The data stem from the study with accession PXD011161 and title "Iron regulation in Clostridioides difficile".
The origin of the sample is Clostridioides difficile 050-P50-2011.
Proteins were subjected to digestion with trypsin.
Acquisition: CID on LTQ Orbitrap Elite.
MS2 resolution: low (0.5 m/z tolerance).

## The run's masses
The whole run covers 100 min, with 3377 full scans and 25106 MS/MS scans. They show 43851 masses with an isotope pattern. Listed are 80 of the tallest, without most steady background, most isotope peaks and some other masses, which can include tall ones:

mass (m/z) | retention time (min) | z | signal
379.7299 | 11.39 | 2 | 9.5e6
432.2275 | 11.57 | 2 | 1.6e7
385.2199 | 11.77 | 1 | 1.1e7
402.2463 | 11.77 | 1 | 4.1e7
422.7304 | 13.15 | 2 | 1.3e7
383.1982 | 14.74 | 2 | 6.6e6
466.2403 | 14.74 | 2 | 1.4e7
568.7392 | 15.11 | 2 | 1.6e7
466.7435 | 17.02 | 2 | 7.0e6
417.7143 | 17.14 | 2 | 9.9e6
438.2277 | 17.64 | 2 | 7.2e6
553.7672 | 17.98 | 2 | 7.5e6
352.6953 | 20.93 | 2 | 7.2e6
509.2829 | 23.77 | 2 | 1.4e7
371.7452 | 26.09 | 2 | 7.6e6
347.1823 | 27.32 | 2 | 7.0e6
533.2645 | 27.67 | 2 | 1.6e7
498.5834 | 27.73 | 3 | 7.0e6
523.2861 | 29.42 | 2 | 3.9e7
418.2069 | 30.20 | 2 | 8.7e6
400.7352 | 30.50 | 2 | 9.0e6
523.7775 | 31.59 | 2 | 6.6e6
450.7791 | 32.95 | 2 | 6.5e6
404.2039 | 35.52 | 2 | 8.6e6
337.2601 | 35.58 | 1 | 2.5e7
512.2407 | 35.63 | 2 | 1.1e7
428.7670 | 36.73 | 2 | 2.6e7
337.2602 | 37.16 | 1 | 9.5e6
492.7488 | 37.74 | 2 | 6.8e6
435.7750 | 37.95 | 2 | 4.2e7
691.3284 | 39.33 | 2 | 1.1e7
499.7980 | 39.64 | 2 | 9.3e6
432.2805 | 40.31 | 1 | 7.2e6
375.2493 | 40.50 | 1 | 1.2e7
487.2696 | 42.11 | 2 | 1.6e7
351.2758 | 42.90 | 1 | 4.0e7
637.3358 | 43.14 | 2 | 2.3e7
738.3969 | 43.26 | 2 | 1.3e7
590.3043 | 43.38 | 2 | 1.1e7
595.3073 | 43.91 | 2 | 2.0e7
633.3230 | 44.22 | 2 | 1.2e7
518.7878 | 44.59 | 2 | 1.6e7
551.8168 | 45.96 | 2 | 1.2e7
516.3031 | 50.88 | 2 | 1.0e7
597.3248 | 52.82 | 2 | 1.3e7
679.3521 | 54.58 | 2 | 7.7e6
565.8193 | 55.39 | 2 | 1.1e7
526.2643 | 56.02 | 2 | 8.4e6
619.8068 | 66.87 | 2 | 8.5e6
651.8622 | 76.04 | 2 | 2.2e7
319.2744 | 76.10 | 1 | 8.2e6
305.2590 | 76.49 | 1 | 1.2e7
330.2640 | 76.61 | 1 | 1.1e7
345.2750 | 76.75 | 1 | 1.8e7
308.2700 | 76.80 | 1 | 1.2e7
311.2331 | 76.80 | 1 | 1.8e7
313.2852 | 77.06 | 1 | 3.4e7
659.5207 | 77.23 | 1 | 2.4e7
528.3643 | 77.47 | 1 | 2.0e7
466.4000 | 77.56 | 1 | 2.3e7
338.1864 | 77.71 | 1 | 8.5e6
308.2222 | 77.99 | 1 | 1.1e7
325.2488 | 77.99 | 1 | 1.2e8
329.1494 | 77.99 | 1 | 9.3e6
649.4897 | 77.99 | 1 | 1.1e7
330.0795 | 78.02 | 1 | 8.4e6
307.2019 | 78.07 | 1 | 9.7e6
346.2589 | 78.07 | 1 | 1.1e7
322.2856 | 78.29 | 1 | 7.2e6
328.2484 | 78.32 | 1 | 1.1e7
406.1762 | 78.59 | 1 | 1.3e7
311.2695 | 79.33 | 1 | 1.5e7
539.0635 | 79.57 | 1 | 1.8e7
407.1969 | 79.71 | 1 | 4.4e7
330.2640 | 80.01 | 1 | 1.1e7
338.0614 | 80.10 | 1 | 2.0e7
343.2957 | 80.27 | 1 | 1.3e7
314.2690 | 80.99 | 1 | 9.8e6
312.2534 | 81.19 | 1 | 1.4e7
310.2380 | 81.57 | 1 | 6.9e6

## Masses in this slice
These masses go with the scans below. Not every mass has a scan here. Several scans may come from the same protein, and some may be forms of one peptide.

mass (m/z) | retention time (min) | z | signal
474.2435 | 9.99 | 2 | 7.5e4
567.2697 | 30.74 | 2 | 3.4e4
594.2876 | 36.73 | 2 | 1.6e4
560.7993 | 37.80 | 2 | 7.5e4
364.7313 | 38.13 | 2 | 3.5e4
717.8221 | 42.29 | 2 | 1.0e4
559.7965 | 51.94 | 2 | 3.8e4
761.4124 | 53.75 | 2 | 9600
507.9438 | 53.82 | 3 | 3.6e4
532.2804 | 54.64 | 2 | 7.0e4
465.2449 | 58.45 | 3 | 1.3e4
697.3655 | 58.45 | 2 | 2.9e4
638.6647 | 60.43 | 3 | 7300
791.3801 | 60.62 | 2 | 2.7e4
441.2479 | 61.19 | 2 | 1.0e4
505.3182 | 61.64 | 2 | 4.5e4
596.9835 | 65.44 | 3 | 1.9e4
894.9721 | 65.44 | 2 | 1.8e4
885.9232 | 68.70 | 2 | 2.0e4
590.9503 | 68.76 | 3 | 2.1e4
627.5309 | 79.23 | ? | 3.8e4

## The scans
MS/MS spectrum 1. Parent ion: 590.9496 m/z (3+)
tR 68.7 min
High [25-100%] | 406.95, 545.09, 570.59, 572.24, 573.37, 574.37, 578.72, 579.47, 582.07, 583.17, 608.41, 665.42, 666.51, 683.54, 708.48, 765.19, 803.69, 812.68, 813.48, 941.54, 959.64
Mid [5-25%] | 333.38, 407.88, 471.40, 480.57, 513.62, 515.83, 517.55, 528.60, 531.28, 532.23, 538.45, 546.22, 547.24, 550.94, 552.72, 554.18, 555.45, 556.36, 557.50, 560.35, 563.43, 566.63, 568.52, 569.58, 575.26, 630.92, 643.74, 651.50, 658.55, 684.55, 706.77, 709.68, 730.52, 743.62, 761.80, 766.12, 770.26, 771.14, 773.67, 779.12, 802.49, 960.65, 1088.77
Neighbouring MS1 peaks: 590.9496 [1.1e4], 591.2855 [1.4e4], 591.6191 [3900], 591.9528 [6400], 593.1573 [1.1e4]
Call: EIINNVFEFGDM[+15.9949]QAK, probability 99%
Annotated peaks: 608.41 = y5, 665.42 = y6, 406.95 = y7^2, 941.54 = y8, 545.09 = y9^2, 651.50 = y11^2, 708.48 = y12^2, 765.19 = y13^2, 683.54 = b6, 959.64 = b8, 480.57 = b8^2, 554.18 = b9^2, 573.37 = b10-H2O^2, 471.40 = y8^2 or b8-H2O^2, 666.51 = y6 M+1, 684.55 = b6 M+1, 960.65 = b8 M+1

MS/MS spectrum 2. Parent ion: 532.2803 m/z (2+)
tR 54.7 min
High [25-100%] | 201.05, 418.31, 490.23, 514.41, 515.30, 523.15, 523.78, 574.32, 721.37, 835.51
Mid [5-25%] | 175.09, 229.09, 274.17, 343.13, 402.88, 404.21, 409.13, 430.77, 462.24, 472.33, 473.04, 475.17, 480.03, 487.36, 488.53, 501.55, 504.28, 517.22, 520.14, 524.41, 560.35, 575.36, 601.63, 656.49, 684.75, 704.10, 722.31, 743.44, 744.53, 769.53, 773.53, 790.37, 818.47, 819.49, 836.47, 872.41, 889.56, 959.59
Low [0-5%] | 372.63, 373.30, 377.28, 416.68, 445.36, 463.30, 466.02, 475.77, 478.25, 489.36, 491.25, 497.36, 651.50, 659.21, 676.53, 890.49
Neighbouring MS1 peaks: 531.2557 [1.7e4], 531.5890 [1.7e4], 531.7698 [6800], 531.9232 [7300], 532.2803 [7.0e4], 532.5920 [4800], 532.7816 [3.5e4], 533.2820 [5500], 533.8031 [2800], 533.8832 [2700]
Call: DLNFSNVVR, probability 99%
Annotated peaks: 175.09 = y1, 274.17 = y2, 373.30 = y3, 487.36 = y4, 574.32 = y5, 721.37 = y6, 835.51 = y7, 418.31 = y7^2, 229.09 = b2, 343.13 = b3, 490.23 = b4, 790.37 = b7, 889.56 = b8, 818.47 = y7-NH3, 872.41 = b8-NH3, 201.05 = a2, 462.24 = a4, 523.15 = prec-H2O^2, 488.53 = y4 M+1, 491.25 = b4 M+1, 575.36 = y5 M+1, 722.31 = y6 M+1, 836.47 = y7 M+1, 890.49 = b8 M+1

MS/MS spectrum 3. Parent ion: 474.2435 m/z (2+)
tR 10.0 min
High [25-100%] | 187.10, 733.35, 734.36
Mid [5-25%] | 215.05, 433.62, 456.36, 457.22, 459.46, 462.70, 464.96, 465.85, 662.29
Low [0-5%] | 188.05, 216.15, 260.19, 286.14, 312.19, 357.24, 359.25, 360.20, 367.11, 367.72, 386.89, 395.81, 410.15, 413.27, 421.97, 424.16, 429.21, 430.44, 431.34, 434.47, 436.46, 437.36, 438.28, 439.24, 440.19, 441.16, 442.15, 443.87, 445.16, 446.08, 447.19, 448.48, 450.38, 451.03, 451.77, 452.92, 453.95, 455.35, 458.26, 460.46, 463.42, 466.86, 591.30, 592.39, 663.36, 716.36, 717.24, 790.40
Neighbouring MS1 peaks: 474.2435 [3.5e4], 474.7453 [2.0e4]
Call: TIAANNSEK, probability 95%
Annotated peaks: 591.30 = y5, 662.29 = y6, 733.35 = y7, 215.05 = b2, 286.14 = b3, 187.10 = a2, 464.96 = prec-H2O^2, 592.39 = y5 M+1, 663.36 = y6 M+1, 734.36 = y7 M+1

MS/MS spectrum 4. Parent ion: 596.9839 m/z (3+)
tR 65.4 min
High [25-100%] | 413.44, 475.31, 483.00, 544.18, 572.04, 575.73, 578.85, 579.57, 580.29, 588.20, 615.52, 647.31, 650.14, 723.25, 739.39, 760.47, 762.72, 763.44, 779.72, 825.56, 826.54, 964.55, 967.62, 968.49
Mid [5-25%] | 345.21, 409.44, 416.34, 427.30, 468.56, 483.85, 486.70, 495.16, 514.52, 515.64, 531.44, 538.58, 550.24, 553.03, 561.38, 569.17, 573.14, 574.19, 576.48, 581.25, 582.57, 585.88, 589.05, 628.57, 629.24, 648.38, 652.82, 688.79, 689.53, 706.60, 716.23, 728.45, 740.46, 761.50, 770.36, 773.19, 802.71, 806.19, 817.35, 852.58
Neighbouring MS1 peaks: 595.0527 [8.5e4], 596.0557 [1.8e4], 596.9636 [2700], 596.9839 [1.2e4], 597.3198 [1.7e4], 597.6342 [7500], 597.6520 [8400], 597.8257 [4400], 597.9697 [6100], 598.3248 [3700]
Call: M[+15.9949]ADTVILGM[+15.9949]PLAQAIGR, probability 99%
Annotated peaks: 345.21 = y3, 416.34 = y4, 544.18 = y5, 615.52 = y6, 825.56 = y8, 413.44 = y8^2, 572.04 = y11^2, 628.57 = y12^2, 647.31 = b6, 760.47 = b7, 817.35 = b8, 409.44 = b8^2, 964.55 = b9, 483.00 = b9^2, 531.44 = b10^2, 588.20 = b11^2, 723.25 = b14^2, 779.72 = b15^2, 578.85 = b11-H2O^2, 728.45 = y7 or y14^2, 648.38 = b6 M+1, 761.50 = b7 M+1, 826.54 = y8 M+1

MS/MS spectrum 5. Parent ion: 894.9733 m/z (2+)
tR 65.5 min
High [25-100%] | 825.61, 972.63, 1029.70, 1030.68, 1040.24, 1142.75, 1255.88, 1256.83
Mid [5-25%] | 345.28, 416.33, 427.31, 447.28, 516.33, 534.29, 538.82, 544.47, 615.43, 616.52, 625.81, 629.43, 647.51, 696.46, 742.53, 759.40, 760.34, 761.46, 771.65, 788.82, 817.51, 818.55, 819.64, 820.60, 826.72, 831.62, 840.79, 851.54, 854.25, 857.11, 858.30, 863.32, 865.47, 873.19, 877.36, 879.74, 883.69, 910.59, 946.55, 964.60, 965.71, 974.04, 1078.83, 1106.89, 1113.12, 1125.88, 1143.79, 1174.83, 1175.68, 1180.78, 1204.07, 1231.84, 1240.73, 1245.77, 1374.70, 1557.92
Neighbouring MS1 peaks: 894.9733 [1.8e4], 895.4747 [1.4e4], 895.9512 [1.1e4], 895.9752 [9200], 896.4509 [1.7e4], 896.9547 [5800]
Same neutral mass as scan 4, at another charge and at about the same time. Shared peaks include that scan's b6, b8, b9, y3, y4, y5, y6 and y8.
Call: M[+15.9949]ADTVILGM[+15.9949]PLAQAIGR, probability 99%
Annotated peaks: 345.28 = y3, 416.33 = y4, 544.47 = y5, 615.43 = y6, 825.61 = y8, 972.63 = y9, 1029.70 = y10, 1142.75 = y11, 1255.88 = y12, 534.29 = b5, 647.51 = b6, 817.51 = b8, 964.60 = b9, 1174.83 = b11, 1245.77 = b12, 1557.92 = b15, 516.33 = b5-H2O, 629.43 = b6-H2O, 742.53 = b7-H2O, 946.55 = b9-H2O, 826.72 = y8 M+1, 1030.68 = y10 M+1, 1143.79 = y11 M+1

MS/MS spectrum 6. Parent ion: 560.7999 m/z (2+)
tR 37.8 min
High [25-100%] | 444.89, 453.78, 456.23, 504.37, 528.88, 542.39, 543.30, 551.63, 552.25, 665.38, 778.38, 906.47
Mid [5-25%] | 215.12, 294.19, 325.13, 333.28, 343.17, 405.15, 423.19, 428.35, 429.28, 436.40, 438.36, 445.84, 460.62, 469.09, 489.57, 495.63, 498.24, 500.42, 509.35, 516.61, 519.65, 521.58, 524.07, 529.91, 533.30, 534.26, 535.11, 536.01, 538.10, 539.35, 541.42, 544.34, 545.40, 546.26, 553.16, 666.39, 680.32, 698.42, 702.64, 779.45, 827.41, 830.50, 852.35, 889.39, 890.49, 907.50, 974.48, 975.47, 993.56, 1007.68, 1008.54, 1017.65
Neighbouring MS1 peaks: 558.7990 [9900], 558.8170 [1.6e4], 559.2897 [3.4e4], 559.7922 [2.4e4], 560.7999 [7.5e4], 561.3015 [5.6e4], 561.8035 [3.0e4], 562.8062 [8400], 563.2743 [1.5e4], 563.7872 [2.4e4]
Call: ITQLLEEM[+15.9949]K, probability 99%
Annotated peaks: 294.19 = y2, 423.19 = y3, 552.25 = y4, 665.38 = y5, 333.28 = y5^2, 778.38 = y6, 906.47 = y7, 453.78 = y7^2, 504.37 = y8^2, 215.12 = b2, 343.17 = b3, 456.23 = b4, 698.42 = b6, 827.41 = b7, 974.48 = b8, 405.15 = y3-H2O, 534.26 = y4-H2O, 889.39 = y7-NH3, 444.89 = y7-H2O^2, 325.13 = b3-H2O, 438.36 = b4-H2O, 680.32 = b6-H2O, 541.42 = a5, 551.63 = prec-H2O^2, 553.16 = y4 M+1, 666.39 = y5 M+1, 779.45 = y6 M+1, 907.50 = y7 M+1, 975.47 = b8 M+1

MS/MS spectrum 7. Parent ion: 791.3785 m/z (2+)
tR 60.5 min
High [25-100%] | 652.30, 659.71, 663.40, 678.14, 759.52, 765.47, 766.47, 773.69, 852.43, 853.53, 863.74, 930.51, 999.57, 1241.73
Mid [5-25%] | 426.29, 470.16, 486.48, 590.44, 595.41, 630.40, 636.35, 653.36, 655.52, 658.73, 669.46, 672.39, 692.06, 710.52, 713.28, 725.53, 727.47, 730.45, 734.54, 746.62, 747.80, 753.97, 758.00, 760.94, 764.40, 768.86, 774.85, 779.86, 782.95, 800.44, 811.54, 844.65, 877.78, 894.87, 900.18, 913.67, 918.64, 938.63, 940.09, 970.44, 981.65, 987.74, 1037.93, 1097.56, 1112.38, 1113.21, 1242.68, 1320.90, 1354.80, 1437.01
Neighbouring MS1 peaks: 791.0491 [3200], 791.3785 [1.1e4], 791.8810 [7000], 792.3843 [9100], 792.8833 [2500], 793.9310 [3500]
Call: NILELM[+15.9949]SLGDM[+15.9949]ADK, probability 99%
Annotated peaks: 595.41 = y5, 652.30 = y6, 765.47 = y7, 852.43 = y8, 999.57 = y9, 1241.73 = y11, 1354.80 = y12, 678.14 = y12^2, 734.54 = y13^2, 730.45 = b6, 930.51 = b8, 987.74 = b9, 1320.90 = b12, 800.44 = b7-NH3, 913.67 = b8-NH3, 653.36 = y6 M+1, 766.47 = y7 M+1, 853.53 = y8 M+1, 1242.68 = y11 M+1

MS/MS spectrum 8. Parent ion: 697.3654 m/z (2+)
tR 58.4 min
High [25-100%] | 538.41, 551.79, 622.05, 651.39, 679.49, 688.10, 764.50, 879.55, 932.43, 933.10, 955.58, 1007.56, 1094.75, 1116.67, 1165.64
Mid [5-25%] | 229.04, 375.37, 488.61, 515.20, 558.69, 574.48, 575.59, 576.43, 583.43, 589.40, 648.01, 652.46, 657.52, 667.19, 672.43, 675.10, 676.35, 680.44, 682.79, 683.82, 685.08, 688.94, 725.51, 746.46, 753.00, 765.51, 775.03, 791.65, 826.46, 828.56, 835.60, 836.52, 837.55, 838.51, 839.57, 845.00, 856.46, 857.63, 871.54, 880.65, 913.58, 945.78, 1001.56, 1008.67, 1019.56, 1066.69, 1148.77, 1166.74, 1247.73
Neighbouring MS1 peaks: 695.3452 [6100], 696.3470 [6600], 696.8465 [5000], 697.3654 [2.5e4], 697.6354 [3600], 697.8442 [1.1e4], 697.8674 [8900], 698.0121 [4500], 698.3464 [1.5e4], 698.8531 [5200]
Call: LDASQDLLYEVK, probability 99%
Annotated peaks: 375.37 = y3, 538.41 = y4, 651.39 = y5, 764.50 = y6, 879.55 = y7, 1007.56 = y8, 1094.75 = y9, 1165.64 = y10, 583.43 = y10^2, 229.04 = b2, 515.20 = b5, 856.46 = b8, 1019.56 = b9, 1247.73 = b11, 746.46 = y6-H2O, 838.51 = b8-H2O, 1001.56 = b9-H2O, 688.10 = prec-H2O^2, 652.46 = y5 M+1, 765.51 = y6 M+1, 857.63 = b8 M+1, 880.65 = y7 M+1, 1008.67 = y8 M+1, 1166.74 = y10 M+1

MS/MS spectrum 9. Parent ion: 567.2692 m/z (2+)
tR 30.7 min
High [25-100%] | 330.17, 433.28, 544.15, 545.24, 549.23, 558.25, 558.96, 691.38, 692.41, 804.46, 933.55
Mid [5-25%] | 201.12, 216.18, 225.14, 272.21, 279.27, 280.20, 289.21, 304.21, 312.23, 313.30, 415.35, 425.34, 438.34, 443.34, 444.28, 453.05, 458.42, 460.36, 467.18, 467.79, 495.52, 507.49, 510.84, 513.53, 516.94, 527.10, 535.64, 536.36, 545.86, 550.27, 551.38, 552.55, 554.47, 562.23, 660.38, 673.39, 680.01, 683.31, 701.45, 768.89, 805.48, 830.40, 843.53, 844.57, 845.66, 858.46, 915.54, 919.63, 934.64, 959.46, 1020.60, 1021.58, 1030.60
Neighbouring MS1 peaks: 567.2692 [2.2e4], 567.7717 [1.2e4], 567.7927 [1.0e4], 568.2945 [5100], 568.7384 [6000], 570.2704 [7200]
Call: LSELEEEER, probability 99%
Annotated peaks: 304.21 = y2, 433.28 = y3, 562.23 = y4, 691.38 = y5, 804.46 = y6, 933.55 = y7, 1020.60 = y8, 510.84 = y8^2, 201.12 = b2, 330.17 = b3, 443.34 = b4, 701.45 = b6, 830.40 = b7, 959.46 = b8, 915.54 = y7-H2O, 312.23 = b3-H2O, 425.34 = b4-H2O, 683.31 = b6-H2O, 415.35 = a4 or y3-H2O, 673.39 = y5-H2O or a6, 558.25 = prec-H2O^2, 444.28 = b4 M+1, 692.41 = y5 M+1, 805.48 = y6 M+1, 934.64 = y7 M+1, 1021.58 = y8 M+1

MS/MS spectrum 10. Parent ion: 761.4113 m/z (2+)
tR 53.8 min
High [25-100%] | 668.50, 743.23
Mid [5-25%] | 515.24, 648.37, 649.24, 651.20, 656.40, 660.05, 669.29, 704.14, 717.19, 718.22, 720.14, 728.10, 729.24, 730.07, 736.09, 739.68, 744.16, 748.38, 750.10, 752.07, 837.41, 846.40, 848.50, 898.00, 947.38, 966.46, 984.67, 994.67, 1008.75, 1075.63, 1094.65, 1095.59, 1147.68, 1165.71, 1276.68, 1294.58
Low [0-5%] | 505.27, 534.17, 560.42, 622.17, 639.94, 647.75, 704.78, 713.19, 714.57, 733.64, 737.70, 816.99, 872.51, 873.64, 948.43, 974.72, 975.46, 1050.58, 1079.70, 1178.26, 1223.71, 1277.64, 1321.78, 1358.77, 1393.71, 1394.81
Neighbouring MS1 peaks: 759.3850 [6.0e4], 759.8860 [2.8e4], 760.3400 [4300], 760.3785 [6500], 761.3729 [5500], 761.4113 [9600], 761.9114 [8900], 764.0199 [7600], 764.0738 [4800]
Against scan 8, this peptide measures about 128.09 Da heavier. The peaks in common include scan 8's y9 and y10. Moved by the same mass: that scan's b8 to 984.67 (b9 here).
Call: KLDASQDLLYEVK, probability 90%
Annotated peaks: 1094.65 = y9, 1165.71 = y10, 1393.71 = y12, 515.24 = b5, 984.67 = b9, 1276.68 = b11, 966.46 = b9-H2O, 1358.77 = b12-NH3, 1095.59 = y9 M+1, 1277.64 = b11 M+1

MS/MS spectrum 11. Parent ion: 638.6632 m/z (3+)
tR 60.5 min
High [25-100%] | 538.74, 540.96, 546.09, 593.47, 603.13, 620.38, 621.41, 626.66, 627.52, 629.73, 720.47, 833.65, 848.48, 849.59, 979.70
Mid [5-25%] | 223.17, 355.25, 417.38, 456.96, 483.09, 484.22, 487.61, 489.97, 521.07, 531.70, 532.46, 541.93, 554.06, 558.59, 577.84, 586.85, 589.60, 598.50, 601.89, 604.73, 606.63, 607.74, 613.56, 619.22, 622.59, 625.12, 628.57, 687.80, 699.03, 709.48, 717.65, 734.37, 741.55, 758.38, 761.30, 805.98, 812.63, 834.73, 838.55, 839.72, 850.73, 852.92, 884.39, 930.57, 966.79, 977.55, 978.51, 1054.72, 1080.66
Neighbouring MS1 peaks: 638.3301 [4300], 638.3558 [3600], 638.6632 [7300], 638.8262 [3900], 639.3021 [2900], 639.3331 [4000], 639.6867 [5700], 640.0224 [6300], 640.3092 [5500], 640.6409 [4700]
Call: EHIINLLNQENADYVK picked at isotope +1, probability 75% / EHIINLLN[+0.9840]QENADYVK, probability 15% / something unlisted, probability 10%
The extra dalton could be deamidation or an isotope peak.
Annotated peaks, assuming the first: 709.48 = y6, 838.55 = y7, 484.22 = y8^2, 1080.66 = y9, 540.96 = y9^2, 720.47 = b6, 833.65 = b7, 417.38 = b7^2, 538.74 = b9^2, 603.13 = b10^2

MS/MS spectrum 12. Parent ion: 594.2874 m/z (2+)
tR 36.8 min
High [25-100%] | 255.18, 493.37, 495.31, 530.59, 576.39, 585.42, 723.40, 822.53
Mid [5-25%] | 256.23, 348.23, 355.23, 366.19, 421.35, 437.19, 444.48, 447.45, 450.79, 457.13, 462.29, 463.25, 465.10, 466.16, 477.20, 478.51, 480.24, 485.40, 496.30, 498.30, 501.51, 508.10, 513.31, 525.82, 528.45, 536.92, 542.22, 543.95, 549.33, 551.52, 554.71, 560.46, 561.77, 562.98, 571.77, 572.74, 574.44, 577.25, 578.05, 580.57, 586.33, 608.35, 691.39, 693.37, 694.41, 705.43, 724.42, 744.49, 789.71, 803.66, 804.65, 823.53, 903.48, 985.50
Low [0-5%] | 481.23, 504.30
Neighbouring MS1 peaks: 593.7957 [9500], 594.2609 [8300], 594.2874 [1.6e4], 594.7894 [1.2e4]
Call: DSYVDIPGHGK, probability 99%
Annotated peaks: 495.31 = y5, 608.35 = y6, 723.40 = y7, 822.53 = y8, 985.50 = y9, 493.37 = y9^2, 536.92 = y10^2, 366.19 = b3, 465.10 = b4, 693.37 = b6, 705.43 = y7-H2O, 348.23 = b3-H2O, 437.19 = a4, 585.42 = prec-H2O^2, 496.30 = y5 M+1, 694.41 = b6 M+1, 724.42 = y7 M+1, 823.53 = y8 M+1

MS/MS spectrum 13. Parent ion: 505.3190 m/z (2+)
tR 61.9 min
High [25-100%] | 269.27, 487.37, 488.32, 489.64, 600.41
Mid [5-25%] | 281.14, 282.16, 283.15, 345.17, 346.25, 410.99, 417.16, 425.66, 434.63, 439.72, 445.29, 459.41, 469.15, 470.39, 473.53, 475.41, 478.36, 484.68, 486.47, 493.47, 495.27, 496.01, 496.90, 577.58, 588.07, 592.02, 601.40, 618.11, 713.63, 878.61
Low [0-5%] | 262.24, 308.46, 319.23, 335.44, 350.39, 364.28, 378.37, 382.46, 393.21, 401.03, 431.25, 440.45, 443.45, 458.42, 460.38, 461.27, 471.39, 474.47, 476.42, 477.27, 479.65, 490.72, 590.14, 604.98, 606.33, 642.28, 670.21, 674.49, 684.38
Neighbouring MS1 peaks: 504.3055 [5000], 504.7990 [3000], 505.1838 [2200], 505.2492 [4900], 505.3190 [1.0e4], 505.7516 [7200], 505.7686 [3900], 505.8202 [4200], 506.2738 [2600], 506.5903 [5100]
Call: no confident match

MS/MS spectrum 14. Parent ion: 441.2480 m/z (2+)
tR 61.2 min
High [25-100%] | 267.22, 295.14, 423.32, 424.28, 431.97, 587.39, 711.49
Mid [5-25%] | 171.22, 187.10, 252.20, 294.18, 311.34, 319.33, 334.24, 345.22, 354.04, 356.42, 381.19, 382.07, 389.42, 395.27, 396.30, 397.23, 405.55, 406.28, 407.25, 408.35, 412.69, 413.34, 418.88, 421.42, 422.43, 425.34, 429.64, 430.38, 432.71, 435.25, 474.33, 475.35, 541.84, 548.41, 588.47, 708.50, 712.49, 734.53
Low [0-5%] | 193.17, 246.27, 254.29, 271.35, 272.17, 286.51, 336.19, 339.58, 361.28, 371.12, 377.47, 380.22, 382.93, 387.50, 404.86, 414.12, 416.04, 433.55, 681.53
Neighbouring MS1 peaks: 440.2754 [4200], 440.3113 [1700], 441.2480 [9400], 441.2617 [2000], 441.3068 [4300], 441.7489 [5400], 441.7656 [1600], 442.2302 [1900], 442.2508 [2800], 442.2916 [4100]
Call: FFIEGLR, probability 95%
Annotated peaks: 345.22 = y3, 474.33 = y4, 587.39 = y5, 734.53 = y6, 295.14 = b2, 267.22 = a2, 380.22 = a3, 475.35 = y4 M+1, 588.47 = y5 M+1

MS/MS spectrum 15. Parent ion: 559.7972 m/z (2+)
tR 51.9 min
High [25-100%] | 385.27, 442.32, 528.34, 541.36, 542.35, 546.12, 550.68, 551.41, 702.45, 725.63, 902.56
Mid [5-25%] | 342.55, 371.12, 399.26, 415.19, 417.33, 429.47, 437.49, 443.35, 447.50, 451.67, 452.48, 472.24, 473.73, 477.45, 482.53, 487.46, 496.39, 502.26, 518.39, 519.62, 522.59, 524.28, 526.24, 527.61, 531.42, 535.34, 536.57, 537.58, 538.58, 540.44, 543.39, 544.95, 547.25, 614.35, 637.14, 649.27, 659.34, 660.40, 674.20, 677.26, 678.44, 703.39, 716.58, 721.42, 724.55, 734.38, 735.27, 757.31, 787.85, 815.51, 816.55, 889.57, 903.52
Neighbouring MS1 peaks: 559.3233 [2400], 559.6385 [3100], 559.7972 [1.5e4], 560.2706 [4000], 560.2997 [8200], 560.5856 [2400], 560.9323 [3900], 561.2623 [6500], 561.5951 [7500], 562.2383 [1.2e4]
Call: TDSLM[+15.9949]LGPLR, probability 99%
Annotated peaks: 385.27 = y3, 442.32 = y4, 702.45 = y6, 815.51 = y7, 902.56 = y8, 417.33 = b4, 677.26 = b6, 734.38 = b7, 399.26 = b4-H2O, 659.34 = b6-H2O, 550.68 = prec-H2O^2, 443.35 = y4 M+1, 678.44 = b6 M+1, 903.52 = y8 M+1

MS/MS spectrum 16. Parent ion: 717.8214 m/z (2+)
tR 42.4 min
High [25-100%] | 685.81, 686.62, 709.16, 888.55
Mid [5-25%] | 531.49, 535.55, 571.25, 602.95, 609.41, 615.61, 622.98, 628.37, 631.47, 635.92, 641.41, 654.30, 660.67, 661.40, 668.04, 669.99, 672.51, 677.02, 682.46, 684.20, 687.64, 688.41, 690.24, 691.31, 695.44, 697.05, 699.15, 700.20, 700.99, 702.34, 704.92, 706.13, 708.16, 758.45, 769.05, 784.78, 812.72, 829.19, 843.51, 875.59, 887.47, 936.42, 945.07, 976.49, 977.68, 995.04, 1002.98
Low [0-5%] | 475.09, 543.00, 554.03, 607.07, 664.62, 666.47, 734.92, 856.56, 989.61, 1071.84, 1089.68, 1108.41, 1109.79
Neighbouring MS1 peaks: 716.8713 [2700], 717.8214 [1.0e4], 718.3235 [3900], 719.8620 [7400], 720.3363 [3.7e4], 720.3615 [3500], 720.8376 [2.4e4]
Call: DM[+15.9949]TALEAIDHM[+15.9949]R, probability 90%
Annotated peaks: 758.45 = y6, 887.47 = y7, 660.67 = y11^2, 976.49 = b9, 709.16 = prec-H2O^2

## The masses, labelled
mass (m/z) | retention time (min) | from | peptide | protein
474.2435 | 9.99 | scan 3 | TIAANNSEK | Membrane protein (A0AAX3GWJ7)
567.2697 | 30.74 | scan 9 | LSELEEEER | Magnesium transporter MgtE (A0A069AAB5)
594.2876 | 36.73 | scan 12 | DSYVDIPGHGK | LCP family protein (A0A9Q7SVT2)
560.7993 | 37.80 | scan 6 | ITQLLEEM[+15.9949]K | Membrane protein (A0AAX3GWJ7)
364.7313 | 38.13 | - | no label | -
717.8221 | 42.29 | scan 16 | DM[+15.9949]TALEAIDHM[+15.9949]R | Magnesium transporter MgtE (A0A069AAB5)
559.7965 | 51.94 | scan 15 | TDSLM[+15.9949]LGPLR | lgt
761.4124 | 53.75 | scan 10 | KLDASQDLLYEVK | Magnesium transporter MgtE (A0A069AAB5)
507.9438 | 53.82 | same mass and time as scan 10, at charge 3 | KLDASQDLLYEVK | Magnesium transporter MgtE (A0A069AAB5)
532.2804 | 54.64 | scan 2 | DLNFSNVVR | Magnesium transporter MgtE (A0A069AAB5)
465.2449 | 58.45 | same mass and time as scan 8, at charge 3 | LDASQDLLYEVK | Magnesium transporter MgtE (A0A069AAB5)
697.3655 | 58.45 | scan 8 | LDASQDLLYEVK | Magnesium transporter MgtE (A0A069AAB5)
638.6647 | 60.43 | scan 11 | EHIINLLNQENADYVK picked at isotope +1 (uncertain) | Magnesium transporter MgtE (A0A069AAB5)
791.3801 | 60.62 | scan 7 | NILELM[+15.9949]SLGDM[+15.9949]ADK | Magnesium transporter MgtE (A0A069AAB5)
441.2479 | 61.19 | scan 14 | FFIEGLR | lgt
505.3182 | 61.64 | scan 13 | no label | -
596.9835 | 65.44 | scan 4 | M[+15.9949]ADTVILGM[+15.9949]PLAQAIGR | lgt
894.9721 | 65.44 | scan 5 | M[+15.9949]ADTVILGM[+15.9949]PLAQAIGR | lgt
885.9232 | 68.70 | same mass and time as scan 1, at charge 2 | EIINNVFEFGDM[+15.9949]QAK | Membrane protein (A0AAX3GWJ7)
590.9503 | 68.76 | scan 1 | EIINNVFEFGDM[+15.9949]QAK | Membrane protein (A0AAX3GWJ7)
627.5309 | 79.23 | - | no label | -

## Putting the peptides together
- Scans 1, 3 and 6: 3 peptides of Membrane protein (SAMEA1710456_00636, A0AAX3GWJ7). These scans cover residues 116-124, 193-207 and 288-296 of its 417 residues.
- Scans 2, 7, 8, 9, 10, 11 and 16: 7 peptides of Magnesium transporter MgtE (BN1095_440094, A0A069AAB5). These scans cover residues 7-19, 92-130, 154-165 and 360-368 of its 462 residues.
- Scans 4, 5, 14 and 15: 3 peptides of Phosphatidylglycerol--prolipoprotein diacylglyceryl transferase (lgt, Q182Z4). These scans cover residues 114-130 and 201-217 of its 248 residues.